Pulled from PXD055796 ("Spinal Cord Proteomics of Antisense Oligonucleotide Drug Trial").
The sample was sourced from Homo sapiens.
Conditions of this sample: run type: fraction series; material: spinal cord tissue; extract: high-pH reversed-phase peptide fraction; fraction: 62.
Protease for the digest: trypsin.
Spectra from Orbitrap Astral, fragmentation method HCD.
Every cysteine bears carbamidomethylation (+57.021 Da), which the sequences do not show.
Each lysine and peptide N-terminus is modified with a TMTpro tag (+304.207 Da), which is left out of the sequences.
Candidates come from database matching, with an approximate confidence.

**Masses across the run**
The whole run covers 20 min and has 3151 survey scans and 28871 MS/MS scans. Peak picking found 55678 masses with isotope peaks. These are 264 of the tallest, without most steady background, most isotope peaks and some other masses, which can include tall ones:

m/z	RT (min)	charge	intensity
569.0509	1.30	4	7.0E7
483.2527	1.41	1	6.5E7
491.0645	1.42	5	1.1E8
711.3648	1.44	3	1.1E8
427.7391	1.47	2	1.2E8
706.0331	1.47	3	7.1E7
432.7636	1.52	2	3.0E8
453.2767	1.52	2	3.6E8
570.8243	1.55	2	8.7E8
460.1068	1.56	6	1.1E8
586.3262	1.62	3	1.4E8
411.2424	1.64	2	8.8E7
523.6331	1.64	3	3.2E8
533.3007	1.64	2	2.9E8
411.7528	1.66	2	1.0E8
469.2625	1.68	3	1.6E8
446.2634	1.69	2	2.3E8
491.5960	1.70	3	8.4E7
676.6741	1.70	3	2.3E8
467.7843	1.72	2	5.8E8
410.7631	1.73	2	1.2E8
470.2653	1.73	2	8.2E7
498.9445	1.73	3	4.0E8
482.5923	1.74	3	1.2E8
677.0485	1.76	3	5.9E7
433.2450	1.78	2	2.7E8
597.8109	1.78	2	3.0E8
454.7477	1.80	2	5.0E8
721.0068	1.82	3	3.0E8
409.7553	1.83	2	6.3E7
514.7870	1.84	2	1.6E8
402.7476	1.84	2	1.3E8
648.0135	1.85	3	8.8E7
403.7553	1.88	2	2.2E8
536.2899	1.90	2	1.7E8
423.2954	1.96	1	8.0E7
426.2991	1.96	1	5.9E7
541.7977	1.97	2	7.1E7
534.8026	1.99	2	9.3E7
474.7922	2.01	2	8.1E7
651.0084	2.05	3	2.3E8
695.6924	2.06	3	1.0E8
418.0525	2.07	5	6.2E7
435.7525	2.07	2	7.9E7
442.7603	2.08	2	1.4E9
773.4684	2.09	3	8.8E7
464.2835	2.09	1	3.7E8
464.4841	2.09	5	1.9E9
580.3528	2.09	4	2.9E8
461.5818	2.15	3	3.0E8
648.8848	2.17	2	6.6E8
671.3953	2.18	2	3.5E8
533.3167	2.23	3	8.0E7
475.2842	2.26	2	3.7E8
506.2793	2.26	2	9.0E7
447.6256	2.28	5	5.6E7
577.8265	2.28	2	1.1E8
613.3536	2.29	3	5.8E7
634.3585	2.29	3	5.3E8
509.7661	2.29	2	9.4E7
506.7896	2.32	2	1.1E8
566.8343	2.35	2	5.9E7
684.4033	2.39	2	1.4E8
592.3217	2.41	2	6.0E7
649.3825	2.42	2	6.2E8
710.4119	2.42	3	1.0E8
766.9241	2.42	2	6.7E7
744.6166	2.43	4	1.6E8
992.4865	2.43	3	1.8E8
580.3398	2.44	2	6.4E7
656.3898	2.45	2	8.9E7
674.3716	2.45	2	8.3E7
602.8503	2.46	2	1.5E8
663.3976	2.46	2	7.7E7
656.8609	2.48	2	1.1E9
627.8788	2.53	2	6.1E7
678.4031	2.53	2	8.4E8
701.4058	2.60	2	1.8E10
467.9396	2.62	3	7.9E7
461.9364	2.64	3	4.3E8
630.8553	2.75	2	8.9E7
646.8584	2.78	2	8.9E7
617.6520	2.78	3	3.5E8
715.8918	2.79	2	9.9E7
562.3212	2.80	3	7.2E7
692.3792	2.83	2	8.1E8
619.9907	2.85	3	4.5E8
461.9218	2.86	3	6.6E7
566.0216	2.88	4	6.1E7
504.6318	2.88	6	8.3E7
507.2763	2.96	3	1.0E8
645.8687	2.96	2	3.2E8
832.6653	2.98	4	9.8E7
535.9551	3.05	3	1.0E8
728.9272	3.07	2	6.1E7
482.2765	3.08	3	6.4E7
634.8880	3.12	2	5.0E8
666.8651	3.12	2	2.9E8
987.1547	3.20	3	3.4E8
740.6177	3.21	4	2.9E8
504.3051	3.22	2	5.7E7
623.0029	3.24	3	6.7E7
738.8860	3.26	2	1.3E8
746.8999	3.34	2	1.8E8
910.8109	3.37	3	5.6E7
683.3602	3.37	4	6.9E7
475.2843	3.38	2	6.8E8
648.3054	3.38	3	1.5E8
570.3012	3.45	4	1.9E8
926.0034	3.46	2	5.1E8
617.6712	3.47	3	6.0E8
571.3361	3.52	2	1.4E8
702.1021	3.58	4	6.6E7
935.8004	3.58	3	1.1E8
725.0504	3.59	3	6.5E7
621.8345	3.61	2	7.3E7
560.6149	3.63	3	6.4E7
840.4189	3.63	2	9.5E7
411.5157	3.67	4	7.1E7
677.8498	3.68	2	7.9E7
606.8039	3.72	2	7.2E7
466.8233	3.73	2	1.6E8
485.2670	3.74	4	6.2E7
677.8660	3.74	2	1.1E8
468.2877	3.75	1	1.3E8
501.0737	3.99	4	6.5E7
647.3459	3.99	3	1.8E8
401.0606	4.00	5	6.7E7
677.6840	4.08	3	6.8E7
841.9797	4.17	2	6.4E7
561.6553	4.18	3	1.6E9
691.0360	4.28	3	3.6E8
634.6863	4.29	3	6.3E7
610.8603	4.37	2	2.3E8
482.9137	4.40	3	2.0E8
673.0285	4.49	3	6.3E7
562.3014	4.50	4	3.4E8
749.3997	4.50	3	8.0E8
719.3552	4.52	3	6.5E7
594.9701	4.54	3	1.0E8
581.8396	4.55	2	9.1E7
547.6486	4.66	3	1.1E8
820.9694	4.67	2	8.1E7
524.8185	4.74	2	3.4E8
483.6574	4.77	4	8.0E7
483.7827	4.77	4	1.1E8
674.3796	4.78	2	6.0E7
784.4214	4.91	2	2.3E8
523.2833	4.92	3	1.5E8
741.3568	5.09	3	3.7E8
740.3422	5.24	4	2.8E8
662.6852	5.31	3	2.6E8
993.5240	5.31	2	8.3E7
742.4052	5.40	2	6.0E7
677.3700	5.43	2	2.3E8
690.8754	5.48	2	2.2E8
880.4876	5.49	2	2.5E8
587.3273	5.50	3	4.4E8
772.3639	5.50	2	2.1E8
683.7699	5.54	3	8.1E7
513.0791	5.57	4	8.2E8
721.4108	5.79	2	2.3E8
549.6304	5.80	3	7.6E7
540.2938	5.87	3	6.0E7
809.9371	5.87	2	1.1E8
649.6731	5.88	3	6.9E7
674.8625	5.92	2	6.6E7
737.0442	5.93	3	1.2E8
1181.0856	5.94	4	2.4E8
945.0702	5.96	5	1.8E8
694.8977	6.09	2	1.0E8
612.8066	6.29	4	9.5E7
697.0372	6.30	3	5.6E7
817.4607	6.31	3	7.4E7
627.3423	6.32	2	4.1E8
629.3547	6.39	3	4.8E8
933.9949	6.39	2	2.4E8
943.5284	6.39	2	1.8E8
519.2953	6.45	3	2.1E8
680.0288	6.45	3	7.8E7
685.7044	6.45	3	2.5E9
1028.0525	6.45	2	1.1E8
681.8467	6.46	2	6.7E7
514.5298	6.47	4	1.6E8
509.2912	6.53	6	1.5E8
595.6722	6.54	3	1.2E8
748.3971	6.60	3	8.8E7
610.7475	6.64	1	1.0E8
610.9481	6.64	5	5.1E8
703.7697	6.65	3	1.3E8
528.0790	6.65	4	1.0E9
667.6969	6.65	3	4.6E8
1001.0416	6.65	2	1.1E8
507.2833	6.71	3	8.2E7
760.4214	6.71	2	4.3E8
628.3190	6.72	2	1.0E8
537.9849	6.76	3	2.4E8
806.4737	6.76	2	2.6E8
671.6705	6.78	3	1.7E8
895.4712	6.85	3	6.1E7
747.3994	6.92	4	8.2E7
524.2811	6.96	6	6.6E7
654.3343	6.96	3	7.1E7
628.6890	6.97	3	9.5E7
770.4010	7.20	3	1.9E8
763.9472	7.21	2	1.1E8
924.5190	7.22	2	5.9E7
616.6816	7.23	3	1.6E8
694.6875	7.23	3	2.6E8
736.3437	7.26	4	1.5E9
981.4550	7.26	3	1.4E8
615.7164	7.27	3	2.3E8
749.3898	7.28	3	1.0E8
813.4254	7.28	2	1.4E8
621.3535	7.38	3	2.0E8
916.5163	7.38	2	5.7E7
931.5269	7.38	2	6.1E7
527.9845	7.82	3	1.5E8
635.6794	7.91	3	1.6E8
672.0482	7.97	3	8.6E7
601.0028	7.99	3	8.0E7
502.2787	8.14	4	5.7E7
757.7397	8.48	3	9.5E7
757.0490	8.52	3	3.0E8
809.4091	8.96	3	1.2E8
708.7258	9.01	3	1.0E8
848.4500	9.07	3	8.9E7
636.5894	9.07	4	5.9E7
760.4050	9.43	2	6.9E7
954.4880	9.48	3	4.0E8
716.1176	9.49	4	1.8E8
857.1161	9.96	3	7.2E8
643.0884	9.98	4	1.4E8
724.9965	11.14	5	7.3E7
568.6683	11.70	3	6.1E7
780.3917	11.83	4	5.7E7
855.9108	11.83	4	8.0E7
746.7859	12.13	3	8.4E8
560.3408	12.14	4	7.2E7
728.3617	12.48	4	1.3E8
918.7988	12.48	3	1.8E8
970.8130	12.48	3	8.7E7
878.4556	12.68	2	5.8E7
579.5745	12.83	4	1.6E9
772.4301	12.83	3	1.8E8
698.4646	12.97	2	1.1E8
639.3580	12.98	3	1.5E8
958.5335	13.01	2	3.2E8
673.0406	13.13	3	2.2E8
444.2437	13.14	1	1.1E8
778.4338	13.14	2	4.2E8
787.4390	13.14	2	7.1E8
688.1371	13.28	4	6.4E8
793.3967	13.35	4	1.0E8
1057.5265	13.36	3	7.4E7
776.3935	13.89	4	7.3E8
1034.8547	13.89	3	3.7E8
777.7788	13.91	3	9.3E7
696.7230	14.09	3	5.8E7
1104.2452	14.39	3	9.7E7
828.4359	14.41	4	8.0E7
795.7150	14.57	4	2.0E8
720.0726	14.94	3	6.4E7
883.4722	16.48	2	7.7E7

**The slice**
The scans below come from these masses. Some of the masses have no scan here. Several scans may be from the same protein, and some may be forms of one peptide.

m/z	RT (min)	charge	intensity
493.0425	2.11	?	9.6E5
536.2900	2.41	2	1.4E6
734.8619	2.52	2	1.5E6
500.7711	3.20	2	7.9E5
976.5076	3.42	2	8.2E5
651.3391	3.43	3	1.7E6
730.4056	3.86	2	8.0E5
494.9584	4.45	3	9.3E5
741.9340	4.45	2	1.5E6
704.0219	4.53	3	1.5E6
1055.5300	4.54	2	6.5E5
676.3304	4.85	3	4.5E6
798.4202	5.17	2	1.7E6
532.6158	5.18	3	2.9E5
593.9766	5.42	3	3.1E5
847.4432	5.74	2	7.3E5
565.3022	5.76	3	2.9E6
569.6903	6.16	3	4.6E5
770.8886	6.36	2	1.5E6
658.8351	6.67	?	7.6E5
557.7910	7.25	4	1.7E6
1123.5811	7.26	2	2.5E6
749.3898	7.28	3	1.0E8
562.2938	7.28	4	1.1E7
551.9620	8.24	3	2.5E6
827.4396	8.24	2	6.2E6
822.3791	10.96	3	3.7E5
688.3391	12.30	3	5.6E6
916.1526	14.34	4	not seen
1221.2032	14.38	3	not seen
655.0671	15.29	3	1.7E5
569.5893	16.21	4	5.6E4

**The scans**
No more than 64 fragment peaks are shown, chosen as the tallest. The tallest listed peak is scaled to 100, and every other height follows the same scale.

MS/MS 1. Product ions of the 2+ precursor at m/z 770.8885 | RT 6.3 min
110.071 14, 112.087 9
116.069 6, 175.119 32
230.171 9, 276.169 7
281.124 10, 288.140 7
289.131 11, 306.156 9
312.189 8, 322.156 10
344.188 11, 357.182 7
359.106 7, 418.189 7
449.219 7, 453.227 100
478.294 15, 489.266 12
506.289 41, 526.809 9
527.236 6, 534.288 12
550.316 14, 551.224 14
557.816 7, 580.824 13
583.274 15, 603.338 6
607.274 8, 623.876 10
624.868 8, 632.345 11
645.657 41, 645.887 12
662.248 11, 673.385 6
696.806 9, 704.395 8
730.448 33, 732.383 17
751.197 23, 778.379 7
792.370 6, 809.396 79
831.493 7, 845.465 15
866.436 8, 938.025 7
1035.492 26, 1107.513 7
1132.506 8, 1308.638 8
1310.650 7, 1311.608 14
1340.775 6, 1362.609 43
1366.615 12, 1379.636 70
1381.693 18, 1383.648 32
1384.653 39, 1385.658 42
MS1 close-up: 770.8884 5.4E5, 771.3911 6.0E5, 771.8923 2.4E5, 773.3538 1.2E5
Candidate sequences:
  SNPEIQDFMR, 0.99
Protein: Beta-hexosaminidase subunit alpha (HEXA, P06865)
Fragment assignments:
112.087,imm(R-NH3)
175.119,y1
289.131,y2-NH3
306.156,y2
453.227,y3
478.294,a2
489.266,b2-NH3
506.289,b2
551.224,y4-NH3
583.274,int(PEIQD)
603.338,b3
732.383,b4
792.370,y6-NH3
809.396,y6
845.465,b5
1035.492,y8
1132.506,y9-NH3

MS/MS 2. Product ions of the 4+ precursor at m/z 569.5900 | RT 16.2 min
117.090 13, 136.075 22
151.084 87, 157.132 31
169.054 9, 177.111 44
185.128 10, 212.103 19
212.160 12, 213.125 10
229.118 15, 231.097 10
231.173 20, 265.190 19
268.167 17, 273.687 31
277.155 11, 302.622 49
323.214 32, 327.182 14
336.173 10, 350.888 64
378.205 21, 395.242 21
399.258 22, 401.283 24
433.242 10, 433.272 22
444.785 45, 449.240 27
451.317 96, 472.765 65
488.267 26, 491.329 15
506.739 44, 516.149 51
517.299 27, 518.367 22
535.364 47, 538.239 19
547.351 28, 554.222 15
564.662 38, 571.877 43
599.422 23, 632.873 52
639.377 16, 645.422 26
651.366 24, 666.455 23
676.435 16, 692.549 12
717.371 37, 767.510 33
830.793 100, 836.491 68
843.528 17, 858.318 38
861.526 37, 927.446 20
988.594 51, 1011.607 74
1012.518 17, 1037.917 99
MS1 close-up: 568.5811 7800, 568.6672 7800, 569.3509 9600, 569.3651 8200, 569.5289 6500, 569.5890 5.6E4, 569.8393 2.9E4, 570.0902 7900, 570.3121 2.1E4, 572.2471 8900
Candidate sequences:
  QLVLETLYALTSSTK, 0.40
  anything else, 0.60
Protein: DnaJ homolog subfamily C member 13 (DNAJC13, O75165), if the peptide is right
Fragment assignments:
136.075,imm(Y)
433.272,b1
451.317,y1
518.367,a2
645.422,b3
988.594,b6
1011.607,y7

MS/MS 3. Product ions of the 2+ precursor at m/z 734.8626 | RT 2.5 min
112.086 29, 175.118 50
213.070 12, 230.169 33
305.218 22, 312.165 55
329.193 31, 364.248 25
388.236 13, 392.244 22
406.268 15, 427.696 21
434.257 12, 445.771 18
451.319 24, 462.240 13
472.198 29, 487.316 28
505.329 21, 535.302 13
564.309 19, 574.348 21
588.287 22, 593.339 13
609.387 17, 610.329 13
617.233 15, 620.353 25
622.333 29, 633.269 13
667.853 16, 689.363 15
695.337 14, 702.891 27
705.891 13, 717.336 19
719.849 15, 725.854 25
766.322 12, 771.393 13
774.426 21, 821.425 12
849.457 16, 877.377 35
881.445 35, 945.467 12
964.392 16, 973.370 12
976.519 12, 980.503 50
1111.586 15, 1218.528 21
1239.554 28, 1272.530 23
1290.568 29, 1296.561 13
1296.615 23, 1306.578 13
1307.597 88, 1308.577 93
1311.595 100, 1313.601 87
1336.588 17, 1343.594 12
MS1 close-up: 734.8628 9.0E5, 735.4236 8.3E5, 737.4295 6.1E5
Candidate sequences:
  SLSCEVCPGR, 0.99
Protein: Folliculin (FLCN, Q8NFG4)
Fragment assignments:
112.086,imm(R-NH3)
175.118,y1
312.165,y3-NH3
329.193,y3
364.248,a1
392.244,b1
472.198,y4-NH3
487.316,b2-H2O
505.329,b2
574.348,b3-H2O
588.287,y5
717.336,y6
725.854,precursor-H2O(2+)
877.377,y7
881.445,b5
964.392,y8
980.503,b6

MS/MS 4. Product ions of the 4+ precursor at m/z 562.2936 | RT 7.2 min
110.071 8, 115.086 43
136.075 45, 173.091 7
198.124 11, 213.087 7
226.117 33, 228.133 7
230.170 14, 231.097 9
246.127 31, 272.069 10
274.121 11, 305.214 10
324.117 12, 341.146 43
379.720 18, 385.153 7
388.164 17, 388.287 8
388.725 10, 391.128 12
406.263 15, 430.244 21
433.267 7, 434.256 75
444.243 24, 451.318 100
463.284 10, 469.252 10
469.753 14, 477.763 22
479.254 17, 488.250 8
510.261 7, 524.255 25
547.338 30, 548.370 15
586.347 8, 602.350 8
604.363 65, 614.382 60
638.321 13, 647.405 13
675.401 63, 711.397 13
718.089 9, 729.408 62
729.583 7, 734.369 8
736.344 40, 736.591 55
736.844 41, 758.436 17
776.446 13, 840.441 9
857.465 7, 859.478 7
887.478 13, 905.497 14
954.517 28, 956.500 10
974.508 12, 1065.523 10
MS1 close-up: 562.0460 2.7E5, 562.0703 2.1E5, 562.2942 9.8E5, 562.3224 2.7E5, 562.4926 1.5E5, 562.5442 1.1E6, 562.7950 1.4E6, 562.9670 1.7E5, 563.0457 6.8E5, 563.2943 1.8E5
Candidate sequences:
  ELGATECINPQDYK, 0.99
Protein: All-trans-retinol dehydrogenase [NAD(+)] ADH1B (ADH1B, P00325) (or a close relative)
Fragment assignments:
136.075,imm(Y)
173.091,int(AT)
198.124,int(PQ-CO)
213.087,int(TE-H2O)
226.117,int(PQ)
228.133,int(IN)
231.097,int(TE)
246.127,int(CI-CO)
274.121,int(CI)
305.214,intact tag
341.146,int(PQD)
388.164,int(CIN)
391.128,int(TEC)
406.263,a1
434.256,b1
451.318,y1
469.252,y5-NH3(2+)
477.763,y5(2+)
547.338,b2
586.347,b3-H2O
604.363,b3
614.382,y2
647.405,a4
675.401,b4
711.397,y3-H2O
729.408,y3
758.436,b5-H2O
776.446,b5
840.441,y4-NH3
857.465,y4
887.478,b6-H2O
905.497,b6
954.517,y5
1065.523,b7

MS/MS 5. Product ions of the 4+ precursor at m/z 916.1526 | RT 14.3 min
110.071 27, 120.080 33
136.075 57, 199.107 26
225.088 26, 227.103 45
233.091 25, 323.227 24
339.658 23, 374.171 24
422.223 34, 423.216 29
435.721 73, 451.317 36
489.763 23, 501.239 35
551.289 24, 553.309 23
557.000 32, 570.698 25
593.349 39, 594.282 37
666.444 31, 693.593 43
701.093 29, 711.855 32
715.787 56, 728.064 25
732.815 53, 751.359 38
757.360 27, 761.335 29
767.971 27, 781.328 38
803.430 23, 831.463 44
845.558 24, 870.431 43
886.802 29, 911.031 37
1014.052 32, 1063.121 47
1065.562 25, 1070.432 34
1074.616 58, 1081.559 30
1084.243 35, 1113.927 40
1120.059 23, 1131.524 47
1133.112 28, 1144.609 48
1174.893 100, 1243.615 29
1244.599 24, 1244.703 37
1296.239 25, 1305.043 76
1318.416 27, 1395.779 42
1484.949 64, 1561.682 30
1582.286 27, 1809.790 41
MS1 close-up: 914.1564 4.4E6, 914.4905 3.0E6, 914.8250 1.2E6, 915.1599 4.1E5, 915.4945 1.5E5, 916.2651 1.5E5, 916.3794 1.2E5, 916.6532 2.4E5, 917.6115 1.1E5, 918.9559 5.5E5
Candidate sequences:
  CEYLMELMTPAACPEPPPEAPTEDDHDEL, 0.90
Protein: Glucosidase 2 subunit beta (PRKCSH, P14314)
Fragment assignments:
110.071,imm(H)
136.075,imm(Y)
594.282,b2
732.815,y13(2+)
757.360,b3
781.328,y14(2+)
870.431,b4
1070.432,y9
1243.615,b7
1561.682,y14

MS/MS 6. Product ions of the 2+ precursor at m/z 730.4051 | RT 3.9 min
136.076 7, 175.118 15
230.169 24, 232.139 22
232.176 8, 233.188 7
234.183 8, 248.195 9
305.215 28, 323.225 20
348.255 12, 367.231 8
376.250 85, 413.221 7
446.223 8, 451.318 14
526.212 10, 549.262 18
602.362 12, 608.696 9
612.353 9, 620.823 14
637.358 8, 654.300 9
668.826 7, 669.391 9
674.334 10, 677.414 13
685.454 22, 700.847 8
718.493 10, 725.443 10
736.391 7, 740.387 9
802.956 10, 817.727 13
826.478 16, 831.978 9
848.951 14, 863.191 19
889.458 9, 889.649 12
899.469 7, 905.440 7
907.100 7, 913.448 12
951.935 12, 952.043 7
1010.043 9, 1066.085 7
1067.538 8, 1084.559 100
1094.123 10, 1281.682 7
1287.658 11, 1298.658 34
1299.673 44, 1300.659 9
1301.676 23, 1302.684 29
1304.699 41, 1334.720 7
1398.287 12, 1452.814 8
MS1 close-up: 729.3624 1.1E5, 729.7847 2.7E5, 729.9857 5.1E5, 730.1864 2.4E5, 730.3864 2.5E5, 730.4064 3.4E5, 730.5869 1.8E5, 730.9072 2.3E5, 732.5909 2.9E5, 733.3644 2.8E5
Candidate sequences:
  APVLPESTEGR, 0.99
Protein: Folliculin (FLCN, Q8NFG4)
Fragment assignments:
175.118,y1
232.139,y2
305.215,intact tag
348.255,a1
376.250,b1
549.262,y5
685.454,b4
1067.538,y10-NH3
1084.559,y10

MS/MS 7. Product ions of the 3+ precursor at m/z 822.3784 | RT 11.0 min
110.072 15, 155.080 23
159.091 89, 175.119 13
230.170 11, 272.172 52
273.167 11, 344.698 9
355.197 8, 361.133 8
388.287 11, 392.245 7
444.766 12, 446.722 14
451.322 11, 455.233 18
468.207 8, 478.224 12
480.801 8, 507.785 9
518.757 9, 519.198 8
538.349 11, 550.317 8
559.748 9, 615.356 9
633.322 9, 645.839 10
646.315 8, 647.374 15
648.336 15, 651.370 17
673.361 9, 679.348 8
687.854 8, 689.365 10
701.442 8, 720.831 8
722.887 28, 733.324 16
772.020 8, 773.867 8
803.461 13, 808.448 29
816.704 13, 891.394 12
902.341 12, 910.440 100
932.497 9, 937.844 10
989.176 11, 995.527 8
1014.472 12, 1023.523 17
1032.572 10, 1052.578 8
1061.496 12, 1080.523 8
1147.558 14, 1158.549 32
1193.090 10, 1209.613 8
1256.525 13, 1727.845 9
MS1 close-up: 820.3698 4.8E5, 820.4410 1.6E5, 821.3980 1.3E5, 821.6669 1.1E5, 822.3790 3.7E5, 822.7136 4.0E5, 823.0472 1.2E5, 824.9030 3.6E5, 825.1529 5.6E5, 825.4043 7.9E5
Candidate sequences:
  SSATSGDIWPGLSAYDNS[+79.9663]PR, 0.90
Protein: Bcl-2-associated transcription factor 1 (BCLAF1, Q9NYF8)
Fragment assignments:
155.080,int(PG)
159.091,imm(W)
175.119,y1
272.172,y2
355.197,int(PGLS)
361.133,int(TSGD)
392.245,b1
455.233,y4-H3PO4
550.317,b3
651.370,b4
733.324,y6-H3PO4
816.704,precursor-NH3(3+)
891.394,y8-H3PO4
902.341,y7
910.440,b7
995.527,a8
1023.523,b8
1061.496,y10-H3PO4
1158.549,y11-H3PO4
1209.613,b9
1256.525,y11

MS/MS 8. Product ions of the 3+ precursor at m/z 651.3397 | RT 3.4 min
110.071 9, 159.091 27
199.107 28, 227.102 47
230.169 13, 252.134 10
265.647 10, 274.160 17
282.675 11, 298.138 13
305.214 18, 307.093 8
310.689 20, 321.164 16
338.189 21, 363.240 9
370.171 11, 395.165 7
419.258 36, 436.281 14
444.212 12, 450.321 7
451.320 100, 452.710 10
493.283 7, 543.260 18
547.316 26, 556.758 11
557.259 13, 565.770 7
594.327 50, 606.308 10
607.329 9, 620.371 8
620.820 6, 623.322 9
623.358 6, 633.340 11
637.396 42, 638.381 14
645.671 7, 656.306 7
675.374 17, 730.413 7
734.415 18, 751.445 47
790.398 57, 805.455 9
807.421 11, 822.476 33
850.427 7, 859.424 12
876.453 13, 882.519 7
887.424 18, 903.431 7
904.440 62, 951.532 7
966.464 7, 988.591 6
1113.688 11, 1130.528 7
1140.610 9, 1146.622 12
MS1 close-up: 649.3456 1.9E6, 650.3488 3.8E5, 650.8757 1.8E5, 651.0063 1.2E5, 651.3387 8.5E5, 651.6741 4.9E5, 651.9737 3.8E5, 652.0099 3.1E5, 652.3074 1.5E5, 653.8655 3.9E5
Candidate sequences:
  NQQDNPEANWK, 0.99
Protein: DnaJ homolog subfamily C member 13 (DNAJC13, O75165)
Fragment assignments:
159.091,imm(W)
199.107,int(PE-CO)
227.102,int(PE)
298.138,int(PEA)
305.214,intact tag
310.689,y2-NH3(2+)
419.258,b1
451.320,y1
547.316,b2
620.371,y2-NH3
637.396,y2
645.671,precursor-NH3(3+)
675.374,b3
734.415,y3-NH3
751.445,y3
790.398,b4
805.455,y4-NH3
822.476,y4
876.453,a5
887.424,b5-NH3
904.440,b5
951.532,y5
1130.528,b7

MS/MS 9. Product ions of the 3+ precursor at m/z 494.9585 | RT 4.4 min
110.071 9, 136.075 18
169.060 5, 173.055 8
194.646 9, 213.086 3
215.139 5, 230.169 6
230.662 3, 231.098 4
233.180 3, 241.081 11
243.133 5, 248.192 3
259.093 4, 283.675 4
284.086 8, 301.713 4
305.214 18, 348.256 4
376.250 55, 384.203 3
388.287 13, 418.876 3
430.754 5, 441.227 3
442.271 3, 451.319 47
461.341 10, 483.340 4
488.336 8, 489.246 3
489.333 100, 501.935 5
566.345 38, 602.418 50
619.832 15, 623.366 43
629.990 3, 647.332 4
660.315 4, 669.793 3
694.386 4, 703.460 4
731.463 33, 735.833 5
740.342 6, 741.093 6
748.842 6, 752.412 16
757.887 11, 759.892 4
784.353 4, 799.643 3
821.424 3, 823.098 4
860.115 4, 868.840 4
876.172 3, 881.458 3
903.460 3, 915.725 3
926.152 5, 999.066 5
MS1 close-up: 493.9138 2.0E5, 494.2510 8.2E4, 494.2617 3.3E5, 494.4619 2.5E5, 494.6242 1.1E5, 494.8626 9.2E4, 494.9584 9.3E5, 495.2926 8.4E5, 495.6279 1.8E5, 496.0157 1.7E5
Candidate sequences:
  AIIEEGDK, 0.99
Protein: DnaJ homolog subfamily C member 13 (DNAJC13, O75165)
Fragment assignments:
173.055,int(GD)
215.139,int(IE-CO)
231.098,int(EE-CO)
241.081,int(EE-H2O)
243.133,int(IE)
259.093,int(EE)
283.675,y2(2+)
305.214,intact tag
348.256,a1
376.250,b1
441.227,y5(2+)
451.319,y1
461.341,a2
489.333,b2
566.345,y2
602.418,b3
623.366,y3
703.460,a4
731.463,b4
752.412,y4
881.458,y5

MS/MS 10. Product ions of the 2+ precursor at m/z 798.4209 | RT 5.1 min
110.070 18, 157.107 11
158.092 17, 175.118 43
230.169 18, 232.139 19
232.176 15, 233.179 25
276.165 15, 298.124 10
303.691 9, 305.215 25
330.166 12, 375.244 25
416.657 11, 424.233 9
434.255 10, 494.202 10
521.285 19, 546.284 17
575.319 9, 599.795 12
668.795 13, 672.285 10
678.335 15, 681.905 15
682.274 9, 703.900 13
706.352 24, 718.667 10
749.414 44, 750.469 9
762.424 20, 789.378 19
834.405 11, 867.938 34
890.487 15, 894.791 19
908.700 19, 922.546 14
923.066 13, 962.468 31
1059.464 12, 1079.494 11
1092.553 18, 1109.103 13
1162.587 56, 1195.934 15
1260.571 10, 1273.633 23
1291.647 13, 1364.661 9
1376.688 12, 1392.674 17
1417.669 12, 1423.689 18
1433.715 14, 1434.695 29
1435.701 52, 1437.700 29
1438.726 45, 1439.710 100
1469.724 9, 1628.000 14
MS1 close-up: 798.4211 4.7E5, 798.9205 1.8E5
Candidate sequences:
  ESLQQMAEVTR, 0.99
Protein: Glucosidase 2 subunit beta (PRKCSH, P14314)
Fragment assignments:
157.107,y1-H2O
158.092,y1-NH3
175.118,y1
276.165,y2
305.215,intact tag
330.166,int(EVT)
434.255,b1
521.285,b2
706.352,y6
762.424,b4
834.405,y7
890.487,b5
962.468,y8
1092.553,b7
1162.587,y10

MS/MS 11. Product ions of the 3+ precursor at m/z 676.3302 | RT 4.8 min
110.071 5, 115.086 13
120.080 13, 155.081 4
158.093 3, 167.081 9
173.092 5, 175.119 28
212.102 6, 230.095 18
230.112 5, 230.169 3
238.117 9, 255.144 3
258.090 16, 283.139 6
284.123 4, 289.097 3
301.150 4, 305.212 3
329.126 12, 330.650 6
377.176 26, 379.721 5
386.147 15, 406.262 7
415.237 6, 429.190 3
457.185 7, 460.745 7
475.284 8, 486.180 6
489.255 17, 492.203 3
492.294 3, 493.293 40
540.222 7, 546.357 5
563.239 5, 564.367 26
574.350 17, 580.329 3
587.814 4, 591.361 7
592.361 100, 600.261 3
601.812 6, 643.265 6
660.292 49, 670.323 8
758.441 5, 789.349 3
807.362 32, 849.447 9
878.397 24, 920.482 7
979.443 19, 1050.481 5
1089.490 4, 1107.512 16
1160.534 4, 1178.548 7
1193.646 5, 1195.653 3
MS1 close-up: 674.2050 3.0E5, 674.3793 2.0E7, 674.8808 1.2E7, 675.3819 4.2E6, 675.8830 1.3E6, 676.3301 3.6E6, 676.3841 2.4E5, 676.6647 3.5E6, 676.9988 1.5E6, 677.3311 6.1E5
Candidate sequences:
  TSVPCAGATAFPADSDR, 0.99
Protein: Cysteine protease ATG4B (ATG4B, Q9Y4P1)
Fragment assignments:
120.080,imm(F)
155.081,int(AT-H2O)
158.093,y1-NH3
173.092,int(AT)
175.119,y1
212.102,int(GAT-H2O)
230.095,int(PC-CO)
230.112,int(GAT)
258.090,int(PC)
284.123,int(PAD)
289.097,int(CAG)
301.150,int(AGAT)
305.212,intact tag
329.126,int(PCA)
330.650,y6(2+)
377.176,y3
386.147,int(PCAG)
406.262,b1
457.185,int(PCAGA)
475.284,b2-H2O
486.180,int(PADSD)
492.203,y4
493.293,b2
563.239,y5
564.367,a3
574.350,b3-H2O
592.361,b3
643.265,y6-NH3
660.292,y6
670.323,precursor-H2O(3+)
789.349,y7-H2O
807.362,y7
849.447,b5
878.397,y8
920.482,b6
979.443,y9
1050.481,y10
1089.490,y11-H2O
1107.512,y11
1160.534,y12-H2O
1178.548,y12

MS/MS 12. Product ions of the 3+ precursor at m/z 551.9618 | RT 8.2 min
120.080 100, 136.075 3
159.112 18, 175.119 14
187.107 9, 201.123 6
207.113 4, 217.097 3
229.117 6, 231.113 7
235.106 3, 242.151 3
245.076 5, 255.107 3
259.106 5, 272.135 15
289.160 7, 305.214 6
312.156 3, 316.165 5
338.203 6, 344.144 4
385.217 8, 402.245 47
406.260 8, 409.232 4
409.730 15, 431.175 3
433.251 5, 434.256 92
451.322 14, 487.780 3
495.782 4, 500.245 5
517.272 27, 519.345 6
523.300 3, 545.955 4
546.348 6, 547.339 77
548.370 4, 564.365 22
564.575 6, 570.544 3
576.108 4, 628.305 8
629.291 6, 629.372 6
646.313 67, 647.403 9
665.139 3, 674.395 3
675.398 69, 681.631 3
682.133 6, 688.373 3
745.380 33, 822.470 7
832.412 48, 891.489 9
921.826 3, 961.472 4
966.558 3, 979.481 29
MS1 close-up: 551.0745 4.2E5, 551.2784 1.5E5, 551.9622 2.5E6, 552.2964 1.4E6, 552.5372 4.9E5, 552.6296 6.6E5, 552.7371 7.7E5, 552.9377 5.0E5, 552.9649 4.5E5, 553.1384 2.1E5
Candidate sequences:
  ELQFSVEDINR, 0.99
Protein: Ankyrin-1 (ANK1, P16157)
Fragment assignments:
120.080,imm(F)
159.112,int(SV-CO)
175.119,y1
187.107,int(SV)
201.123,int(VE-CO)
207.113,int(FS-CO)
217.097,int(FS-H2O)
229.117,int(VE)
235.106,int(FS)
242.151,int(LQ)
245.076,int(ED)
272.135,y2-NH3
289.160,y2
305.214,intact tag
344.144,int(VED)
385.217,y3-NH3
402.245,y3
406.260,a1
431.175,int(SVED)
434.256,b1
500.245,y4-NH3
517.272,y4
519.345,a2
545.955,precursor-H2O(3+)
547.339,b2
628.305,y5-H2O
629.291,y5-NH3
646.313,y5
647.403,a3
675.398,b3
745.380,y6
822.470,b4
832.412,y7
891.489,b5-H2O
961.472,y8-H2O
979.481,y8

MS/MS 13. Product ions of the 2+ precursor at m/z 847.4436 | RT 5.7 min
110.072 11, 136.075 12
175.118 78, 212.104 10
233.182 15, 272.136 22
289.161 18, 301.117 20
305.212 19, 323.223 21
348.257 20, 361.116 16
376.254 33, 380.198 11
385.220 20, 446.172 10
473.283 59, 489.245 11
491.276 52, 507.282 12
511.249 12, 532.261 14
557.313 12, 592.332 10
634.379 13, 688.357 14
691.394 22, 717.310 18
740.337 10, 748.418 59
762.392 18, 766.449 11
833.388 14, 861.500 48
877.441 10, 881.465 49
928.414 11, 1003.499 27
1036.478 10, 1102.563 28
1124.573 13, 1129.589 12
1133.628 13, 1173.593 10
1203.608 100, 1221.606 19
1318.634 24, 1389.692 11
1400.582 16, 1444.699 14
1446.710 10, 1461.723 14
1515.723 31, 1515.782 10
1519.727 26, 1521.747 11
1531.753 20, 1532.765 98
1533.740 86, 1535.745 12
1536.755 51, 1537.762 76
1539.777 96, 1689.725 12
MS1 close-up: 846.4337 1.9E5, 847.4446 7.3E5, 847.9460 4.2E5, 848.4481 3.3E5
Candidate sequences:
  ADTVGLACEAINR, 0.99
Protein: DnaJ homolog subfamily C member 13 (DNAJC13, O75165)
Fragment assignments:
175.118,y1
272.136,y2-NH3
289.161,y2
305.212,intact tag
348.257,a1
361.116,int(ACE)
376.254,b1
385.220,y3-NH3
473.283,y4
491.276,b2
592.332,b3
691.394,b4
748.418,b5
833.388,y7
861.500,b6
1003.499,y9
1102.563,y10
1203.608,y11
1221.606,b9
1318.634,y12

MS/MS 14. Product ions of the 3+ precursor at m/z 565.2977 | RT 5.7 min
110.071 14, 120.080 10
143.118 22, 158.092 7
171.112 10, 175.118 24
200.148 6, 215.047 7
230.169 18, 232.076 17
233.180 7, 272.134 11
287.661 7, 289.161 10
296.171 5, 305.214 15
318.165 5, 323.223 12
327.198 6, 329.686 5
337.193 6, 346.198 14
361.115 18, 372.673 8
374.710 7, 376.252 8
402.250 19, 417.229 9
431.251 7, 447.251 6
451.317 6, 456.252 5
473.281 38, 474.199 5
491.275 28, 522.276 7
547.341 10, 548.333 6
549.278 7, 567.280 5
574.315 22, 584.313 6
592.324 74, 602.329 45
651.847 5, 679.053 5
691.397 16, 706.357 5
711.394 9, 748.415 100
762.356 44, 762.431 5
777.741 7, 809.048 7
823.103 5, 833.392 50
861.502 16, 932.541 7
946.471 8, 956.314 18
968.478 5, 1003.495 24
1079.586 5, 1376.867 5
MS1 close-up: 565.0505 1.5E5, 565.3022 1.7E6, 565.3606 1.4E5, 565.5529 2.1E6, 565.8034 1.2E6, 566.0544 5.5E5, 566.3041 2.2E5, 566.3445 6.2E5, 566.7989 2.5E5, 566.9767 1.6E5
Same neutral mass as scan 13, in a different charge state and at about the same time. The peaks in common include scan 13's b4, b5, b6, y1, y2, y4, y7 and y9.
Candidate sequences:
  ADTVGLACEAINR, 0.99
Protein: DnaJ homolog subfamily C member 13 (DNAJC13, O75165)
Fragment assignments:
143.118,int(GL-CO)
158.092,y1-NH3
171.112,int(GL)
175.118,y1
232.076,int(AC)
272.134,y2-NH3
289.161,y2
305.214,intact tag
361.115,int(ACE)
372.673,y6-H2O(2+)
376.252,b1
402.250,y3
456.252,y4-NH3
473.281,y4
474.199,int(LACE)
491.275,b2
574.315,b3-H2O
584.313,y5-H2O
592.324,b3
602.329,y5
691.397,b4
748.415,b5
762.356,y6
833.392,y7
861.502,b6
932.541,b7
946.471,y8
1003.495,y9

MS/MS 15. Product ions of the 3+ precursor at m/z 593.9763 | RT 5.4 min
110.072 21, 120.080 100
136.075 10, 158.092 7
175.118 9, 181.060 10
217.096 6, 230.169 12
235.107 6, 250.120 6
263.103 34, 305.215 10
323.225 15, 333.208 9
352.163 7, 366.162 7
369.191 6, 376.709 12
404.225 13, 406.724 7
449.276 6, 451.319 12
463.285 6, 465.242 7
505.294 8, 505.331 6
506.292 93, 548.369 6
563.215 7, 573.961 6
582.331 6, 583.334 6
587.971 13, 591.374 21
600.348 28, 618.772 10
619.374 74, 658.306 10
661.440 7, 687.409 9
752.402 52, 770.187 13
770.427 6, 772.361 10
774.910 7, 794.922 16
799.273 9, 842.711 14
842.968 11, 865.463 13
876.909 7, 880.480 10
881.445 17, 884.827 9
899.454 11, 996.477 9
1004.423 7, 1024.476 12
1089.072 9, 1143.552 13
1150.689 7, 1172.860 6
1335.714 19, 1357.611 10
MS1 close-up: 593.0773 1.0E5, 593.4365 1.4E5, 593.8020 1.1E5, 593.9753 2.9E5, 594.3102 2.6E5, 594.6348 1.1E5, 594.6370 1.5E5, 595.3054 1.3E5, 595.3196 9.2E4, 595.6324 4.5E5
Candidate sequences:
  GSGIFDEST[-18.0106]PVQTR, 0.50
  GSGIFDES[-18.0106]TPVQTR, 0.35
  GSGIFDE[-18.0106]STPVQTR, 0.05
  anything else, 0.10
Protein: Jupiter microtubule associated homolog 2 (JPT2, Q9H910)
Fragment assignments (top candidate):
120.080,imm(F)
158.092,y1-NH3
175.118,y1
235.107,int(FD-CO)
263.103,int(FD)
305.215,intact tag
376.709,y7-H2O(2+)
404.225,y3
449.276,b2
506.292,b3
582.331,y5-H2O
587.971,precursor-H2O(3+)
600.348,y5
619.374,b4
752.402,y7-H2O
770.427,y7
881.445,y8-H2O
899.454,y8
996.477,y9-H2O
1143.552,y10-H2O

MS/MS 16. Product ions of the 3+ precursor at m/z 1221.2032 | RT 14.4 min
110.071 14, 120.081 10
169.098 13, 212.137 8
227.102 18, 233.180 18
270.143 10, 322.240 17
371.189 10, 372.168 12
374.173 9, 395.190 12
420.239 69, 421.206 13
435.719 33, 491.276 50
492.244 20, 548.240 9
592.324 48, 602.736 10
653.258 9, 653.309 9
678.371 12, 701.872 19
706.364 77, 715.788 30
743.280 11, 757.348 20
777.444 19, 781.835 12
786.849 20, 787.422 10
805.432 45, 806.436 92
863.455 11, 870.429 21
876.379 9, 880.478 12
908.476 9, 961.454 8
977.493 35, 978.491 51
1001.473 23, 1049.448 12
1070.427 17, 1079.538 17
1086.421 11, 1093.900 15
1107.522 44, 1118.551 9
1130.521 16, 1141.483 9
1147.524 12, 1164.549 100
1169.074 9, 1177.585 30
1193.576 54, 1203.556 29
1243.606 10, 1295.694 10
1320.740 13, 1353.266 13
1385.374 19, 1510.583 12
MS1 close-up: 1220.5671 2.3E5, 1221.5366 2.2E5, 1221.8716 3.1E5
Same neutral mass as scan 5, at another charge and at about the same time. Recurring here: scan 5's b3, b4, b7 and y9.
Candidate sequences:
  CEYLMELMTPAACPEPPPEAPTEDDHDEL, 0.90
Protein: Glucosidase 2 subunit beta (PRKCSH, P14314)
Fragment assignments:
110.071,imm(H)
743.280,y6
757.348,b3
870.429,b4
1001.473,b5
1070.427,y9
1130.521,b6
1141.483,y10
1243.606,b7

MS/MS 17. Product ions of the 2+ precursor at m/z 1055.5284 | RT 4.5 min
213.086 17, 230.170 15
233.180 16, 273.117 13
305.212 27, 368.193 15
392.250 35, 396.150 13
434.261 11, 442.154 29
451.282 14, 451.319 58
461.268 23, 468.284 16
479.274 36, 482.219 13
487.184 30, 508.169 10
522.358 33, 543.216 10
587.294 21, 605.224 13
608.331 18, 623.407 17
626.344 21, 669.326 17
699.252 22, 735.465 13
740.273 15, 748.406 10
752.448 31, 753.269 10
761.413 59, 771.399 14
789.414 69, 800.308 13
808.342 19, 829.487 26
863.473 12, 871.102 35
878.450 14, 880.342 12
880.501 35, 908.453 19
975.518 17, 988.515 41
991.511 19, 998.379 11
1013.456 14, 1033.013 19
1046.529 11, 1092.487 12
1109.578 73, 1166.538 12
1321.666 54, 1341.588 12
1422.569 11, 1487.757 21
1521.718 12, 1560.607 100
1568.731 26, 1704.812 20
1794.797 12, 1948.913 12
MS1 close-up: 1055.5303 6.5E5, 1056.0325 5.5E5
Candidate sequences:
  SSFYPDGGDQETAK, 0.99
Protein: Bcl-2-associated transcription factor 1 (BCLAF1, Q9NYF8)
Fragment assignments:
305.212,intact tag
392.250,b1
442.154,int(PDGGD)
451.282,a2
451.319,y1
461.268,b2-H2O
479.274,b2
522.358,y2
608.331,b3-H2O
623.407,y3
626.344,b3
752.448,y4
761.413,a4
771.399,b4-H2O
789.414,b4
863.473,y5-NH3
880.501,y5
1046.529,precursor-H2O(2+)
1109.578,y8
1321.666,y10
1341.588,b10-NH3

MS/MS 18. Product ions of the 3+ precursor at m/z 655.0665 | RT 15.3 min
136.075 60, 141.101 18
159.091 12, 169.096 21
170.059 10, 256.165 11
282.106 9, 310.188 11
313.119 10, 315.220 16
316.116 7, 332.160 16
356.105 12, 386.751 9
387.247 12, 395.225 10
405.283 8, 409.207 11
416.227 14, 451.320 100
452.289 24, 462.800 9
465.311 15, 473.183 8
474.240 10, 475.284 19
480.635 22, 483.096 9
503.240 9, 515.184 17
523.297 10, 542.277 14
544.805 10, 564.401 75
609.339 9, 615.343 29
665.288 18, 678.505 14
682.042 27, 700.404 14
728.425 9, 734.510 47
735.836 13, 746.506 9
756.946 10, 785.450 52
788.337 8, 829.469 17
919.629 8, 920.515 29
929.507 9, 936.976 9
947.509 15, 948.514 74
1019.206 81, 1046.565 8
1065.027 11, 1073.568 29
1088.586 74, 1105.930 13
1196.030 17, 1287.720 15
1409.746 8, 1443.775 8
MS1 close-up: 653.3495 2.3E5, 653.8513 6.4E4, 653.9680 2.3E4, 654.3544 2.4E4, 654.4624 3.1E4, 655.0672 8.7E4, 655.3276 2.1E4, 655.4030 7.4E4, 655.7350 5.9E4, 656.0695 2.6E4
Candidate sequences:
  FYLGYPALGLLK, 0.99
Protein: TM2 domain-containing protein 1 (TM2D1, Q9BX74)
Fragment assignments:
136.075,imm(Y)
332.160,int(YPA)
451.320,y1
452.289,b1
564.401,y2
615.343,b2
728.425,b3
734.510,y4
785.450,b4
920.515,a5
948.514,b5

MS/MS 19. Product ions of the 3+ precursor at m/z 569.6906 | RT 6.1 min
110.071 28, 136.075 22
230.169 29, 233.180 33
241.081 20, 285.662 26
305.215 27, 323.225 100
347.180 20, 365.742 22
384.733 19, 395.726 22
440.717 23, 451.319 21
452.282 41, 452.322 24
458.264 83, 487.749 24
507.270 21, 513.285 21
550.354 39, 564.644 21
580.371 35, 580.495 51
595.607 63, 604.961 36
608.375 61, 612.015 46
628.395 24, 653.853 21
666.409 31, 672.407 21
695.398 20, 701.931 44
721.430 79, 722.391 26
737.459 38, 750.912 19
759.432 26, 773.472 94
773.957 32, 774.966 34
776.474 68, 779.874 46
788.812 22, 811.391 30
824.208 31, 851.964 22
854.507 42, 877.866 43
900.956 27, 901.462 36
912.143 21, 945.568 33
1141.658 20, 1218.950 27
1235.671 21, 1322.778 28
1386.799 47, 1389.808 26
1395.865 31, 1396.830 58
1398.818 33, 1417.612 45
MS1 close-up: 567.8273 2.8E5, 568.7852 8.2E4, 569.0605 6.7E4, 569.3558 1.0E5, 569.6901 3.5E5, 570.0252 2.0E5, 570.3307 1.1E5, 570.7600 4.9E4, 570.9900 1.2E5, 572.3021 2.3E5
Candidate sequences:
  FGVSKEK, 0.70
  anything else, 0.30
Protein: Receptor-type tyrosine-protein phosphatase beta (PTPRB, P23467), if the peptide is right
Fragment assignments:
305.215,intact tag
451.319,y1
452.282,b1
550.354,y4(2+)
580.371,y2
608.375,b3
628.395,y6(2+)
695.398,b4

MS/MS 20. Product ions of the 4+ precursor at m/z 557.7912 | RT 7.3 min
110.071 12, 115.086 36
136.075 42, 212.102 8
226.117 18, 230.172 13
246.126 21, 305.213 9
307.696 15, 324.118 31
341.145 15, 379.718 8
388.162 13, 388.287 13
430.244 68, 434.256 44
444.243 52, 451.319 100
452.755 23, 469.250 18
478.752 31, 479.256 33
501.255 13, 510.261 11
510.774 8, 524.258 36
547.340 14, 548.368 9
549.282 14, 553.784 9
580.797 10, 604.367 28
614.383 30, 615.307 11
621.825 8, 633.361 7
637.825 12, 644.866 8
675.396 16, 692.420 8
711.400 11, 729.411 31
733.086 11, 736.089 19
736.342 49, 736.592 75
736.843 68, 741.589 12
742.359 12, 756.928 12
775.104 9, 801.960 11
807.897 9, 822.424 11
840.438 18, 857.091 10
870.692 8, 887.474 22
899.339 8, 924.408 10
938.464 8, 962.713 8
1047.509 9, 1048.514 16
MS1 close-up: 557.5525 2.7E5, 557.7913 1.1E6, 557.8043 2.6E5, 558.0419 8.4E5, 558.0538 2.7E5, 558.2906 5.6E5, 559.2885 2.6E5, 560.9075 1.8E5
Relative to scan 4, this peptide measures about 18.01 Da lighter. Shared peaks include that scan's b1, b2, b3, b4, y1, y2 and y3. Moved by the same mass: scan 4's b6 to 887.474, b7 to 1047.509.
Candidate sequences:
  ELGAT[-18.0106]ECINPQDYK, 0.75
  ELGATE[-18.0106]CINPQDYK, 0.10
Protein: All-trans-retinol dehydrogenase [NAD(+)] ADH1B (ADH1B, P00325) (or a close relative)
Fragment assignments (top candidate):
136.075,imm(Y)
212.102,int(GAT[-18.0106])
305.213,intact tag
307.696,y2(2+)
341.145,int(PQD)
388.162,int(CIN)
434.256,b1
451.319,y1
469.250,y5-NH3(2+)
547.340,b2
604.367,b3
614.383,y2
675.396,b4
711.400,y3-H2O
729.411,y3
840.438,y4-NH3
887.474,b6
1047.509,b7

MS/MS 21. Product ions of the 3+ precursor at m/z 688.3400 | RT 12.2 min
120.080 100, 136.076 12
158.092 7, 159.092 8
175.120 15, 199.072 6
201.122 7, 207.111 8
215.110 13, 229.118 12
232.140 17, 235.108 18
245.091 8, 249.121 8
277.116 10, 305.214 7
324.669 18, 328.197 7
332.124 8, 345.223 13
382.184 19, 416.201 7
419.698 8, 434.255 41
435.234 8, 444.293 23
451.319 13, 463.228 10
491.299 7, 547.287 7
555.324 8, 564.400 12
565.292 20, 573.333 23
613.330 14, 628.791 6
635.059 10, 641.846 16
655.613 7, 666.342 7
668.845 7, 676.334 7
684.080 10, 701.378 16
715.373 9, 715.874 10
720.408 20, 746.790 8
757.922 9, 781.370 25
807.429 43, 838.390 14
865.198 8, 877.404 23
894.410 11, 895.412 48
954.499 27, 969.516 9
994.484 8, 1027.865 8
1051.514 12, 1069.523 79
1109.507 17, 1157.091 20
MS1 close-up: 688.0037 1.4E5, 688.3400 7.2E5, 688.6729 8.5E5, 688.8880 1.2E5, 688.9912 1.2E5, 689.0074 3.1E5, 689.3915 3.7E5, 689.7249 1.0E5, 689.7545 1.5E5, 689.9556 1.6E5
Candidate sequences:
  EMTDGGVDFSFEVIGR, 0.99
Protein: All-trans-retinol dehydrogenase [NAD(+)] ADH1B (ADH1B, P00325) (or a close relative)
Fragment assignments:
120.080,imm(F)
158.092,y1-NH3
175.120,y1
201.122,int(EV-CO)
207.111,int(FS-CO)
215.110,y2-NH3
229.118,int(EV)
232.140,y2
235.108,int(FS)
249.121,int(FE-CO)
277.116,int(FE)
305.214,intact tag
328.197,y3-NH3
345.223,y3
434.255,b1
444.293,y4
547.287,b2-H2O
555.324,y5-H2O
565.292,b2
573.333,y5
666.342,b3
720.408,y6
781.370,b4
807.429,y7
838.390,b5
877.404,b6-H2O
895.412,b6
954.499,y8
994.484,b7
1051.514,y9-H2O
1069.523,y9
1109.507,b8

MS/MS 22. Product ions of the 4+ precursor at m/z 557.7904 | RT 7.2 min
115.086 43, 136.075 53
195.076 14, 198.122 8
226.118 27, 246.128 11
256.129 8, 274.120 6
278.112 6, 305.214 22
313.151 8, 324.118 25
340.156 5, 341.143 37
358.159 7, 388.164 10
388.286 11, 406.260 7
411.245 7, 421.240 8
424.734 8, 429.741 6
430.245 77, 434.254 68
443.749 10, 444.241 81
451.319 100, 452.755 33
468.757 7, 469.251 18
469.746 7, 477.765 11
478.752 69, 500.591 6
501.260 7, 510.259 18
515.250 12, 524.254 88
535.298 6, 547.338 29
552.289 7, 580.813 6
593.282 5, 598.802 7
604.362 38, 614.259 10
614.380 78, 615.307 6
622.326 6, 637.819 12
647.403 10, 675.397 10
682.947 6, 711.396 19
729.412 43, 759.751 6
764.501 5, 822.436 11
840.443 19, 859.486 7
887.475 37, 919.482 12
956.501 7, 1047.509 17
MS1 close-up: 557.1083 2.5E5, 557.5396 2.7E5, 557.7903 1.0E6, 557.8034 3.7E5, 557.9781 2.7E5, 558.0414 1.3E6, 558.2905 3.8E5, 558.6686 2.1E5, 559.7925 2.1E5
Compared with scan 4, this peptide measures about 18.01 Da lighter. Shared peaks include scan 4's b1, b2, b3, b4, y1, y2, y3 and y5(2+). Shifted by that mass: that scan's b6 to 887.475, b7 to 1047.509.
Candidate sequences:
  ELGAT[-18.0106]ECINPQDYK, 0.60
  ELGATE[-18.0106]CINPQDYK, 0.30
Protein: All-trans-retinol dehydrogenase [NAD(+)] ADH1B (ADH1B, P00325) (or a close relative)
Fragment assignments (top candidate):
136.075,imm(Y)
198.122,int(PQ-CO)
226.118,int(PQ)
246.128,int(CI-CO)
274.120,int(CI)
305.214,intact tag
341.143,int(PQD)
388.164,int(CIN)
406.260,a1
434.254,b1
451.319,y1
468.757,y5-H2O(2+)
469.251,y5-NH3(2+)
477.765,y5(2+)
547.338,b2
604.362,b3
614.380,y2
647.403,a4
675.397,b4
711.396,y3-H2O
729.412,y3
840.443,y4-NH3
859.486,a6
887.475,b6
1047.509,b7

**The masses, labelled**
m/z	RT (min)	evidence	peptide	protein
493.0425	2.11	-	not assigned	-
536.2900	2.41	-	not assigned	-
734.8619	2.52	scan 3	SLSCEVCPGR	FLCN
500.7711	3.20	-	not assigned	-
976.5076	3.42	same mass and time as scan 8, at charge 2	NQQDNPEANWK	DNAJC13
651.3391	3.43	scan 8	NQQDNPEANWK	DNAJC13
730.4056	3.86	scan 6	APVLPESTEGR	FLCN
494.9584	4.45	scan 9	AIIEEGDK	DNAJC13
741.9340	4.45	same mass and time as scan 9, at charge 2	AIIEEGDK	DNAJC13
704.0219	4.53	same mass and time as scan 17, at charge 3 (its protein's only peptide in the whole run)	SSFYPDGGDQETAK	BCLAF1 (rests on one peptide)
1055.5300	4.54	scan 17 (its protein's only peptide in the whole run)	SSFYPDGGDQETAK	BCLAF1 (rests on one peptide)
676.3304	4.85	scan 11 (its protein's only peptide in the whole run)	TSVPCAGATAFPADSDR	ATG4B (rests on one peptide)
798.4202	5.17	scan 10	ESLQQMAEVTR	PRKCSH
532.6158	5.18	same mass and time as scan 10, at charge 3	ESLQQMAEVTR	PRKCSH
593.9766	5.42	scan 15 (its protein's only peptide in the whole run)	GSGIFDEST[-18.0106]PVQTR (site uncertain)	JPT2 (rests on one peptide)
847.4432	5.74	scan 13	ADTVGLACEAINR	DNAJC13
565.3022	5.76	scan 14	ADTVGLACEAINR	DNAJC13
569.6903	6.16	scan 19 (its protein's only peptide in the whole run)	FGVSKEK (uncertain)	PTPRB, if the peptide is right (rests on one peptide)
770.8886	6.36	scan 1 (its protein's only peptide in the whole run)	SNPEIQDFMR	HEXA (rests on one peptide)
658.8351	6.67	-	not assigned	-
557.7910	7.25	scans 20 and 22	ELGAT[-18.0106]ECINPQDYK (site uncertain)	ADH1B (or a close relative)
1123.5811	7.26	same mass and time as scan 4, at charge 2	ELGATECINPQDYK	ADH1B (or a close relative)
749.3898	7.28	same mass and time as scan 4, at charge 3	ELGATECINPQDYK	ADH1B (or a close relative)
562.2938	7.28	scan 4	ELGATECINPQDYK	ADH1B (or a close relative)
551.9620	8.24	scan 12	ELQFSVEDINR	ANK1
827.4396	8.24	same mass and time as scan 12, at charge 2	ELQFSVEDINR	ANK1
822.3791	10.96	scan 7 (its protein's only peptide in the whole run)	SSATSGDIWPGLSAYDNS[+79.9663]PR	BCLAF1 (rests on one peptide)
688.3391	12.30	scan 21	EMTDGGVDFSFEVIGR	ADH1B (or a close relative)
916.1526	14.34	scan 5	CEYLMELMTPAACPEPPPEAPTEDDHDEL	PRKCSH
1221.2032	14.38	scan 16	CEYLMELMTPAACPEPPPEAPTEDDHDEL	PRKCSH
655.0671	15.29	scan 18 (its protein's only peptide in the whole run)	FYLGYPALGLLK	TM2D1 (rests on one peptide)
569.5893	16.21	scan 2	QLVLETLYALTSSTK (only a guess)	DNAJC13, if the peptide is right

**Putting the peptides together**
- Scans 3 and 6: 2 peptides of Folliculin (FLCN, Q8NFG4). These scans cover residues 128-137 and 310-320 of its 579 residues.
- Scans 4, 20, 21 and 22: 2 peptides of All-trans-retinol dehydrogenase [NAD(+)] ADH1B (ADH1B, P00325). These scans cover residues 235-248 and 257-272 of its 375 residues. Each could also come from a close relative.
- Scans 5, 10 and 16: 2 peptides of Glucosidase 2 subunit beta (PRKCSH, P14314). These scans cover residues 125-135 and 500-528 of its 528 residues.
- Scans 7 and 17: 2 peptides of Bcl-2-associated transcription factor 1 (BCLAF1, Q9NYF8). These scans cover residues 205-224 and 319-332 of its 920 residues.
- Scans 8, 9, 13 and 14: 3 peptides of DnaJ homolog subfamily C member 13 (DNAJC13, O75165). These scans cover residues 587-594, 1952-1962 and 2103-2115 of its 2243 residues. Scan 2 may belong here too.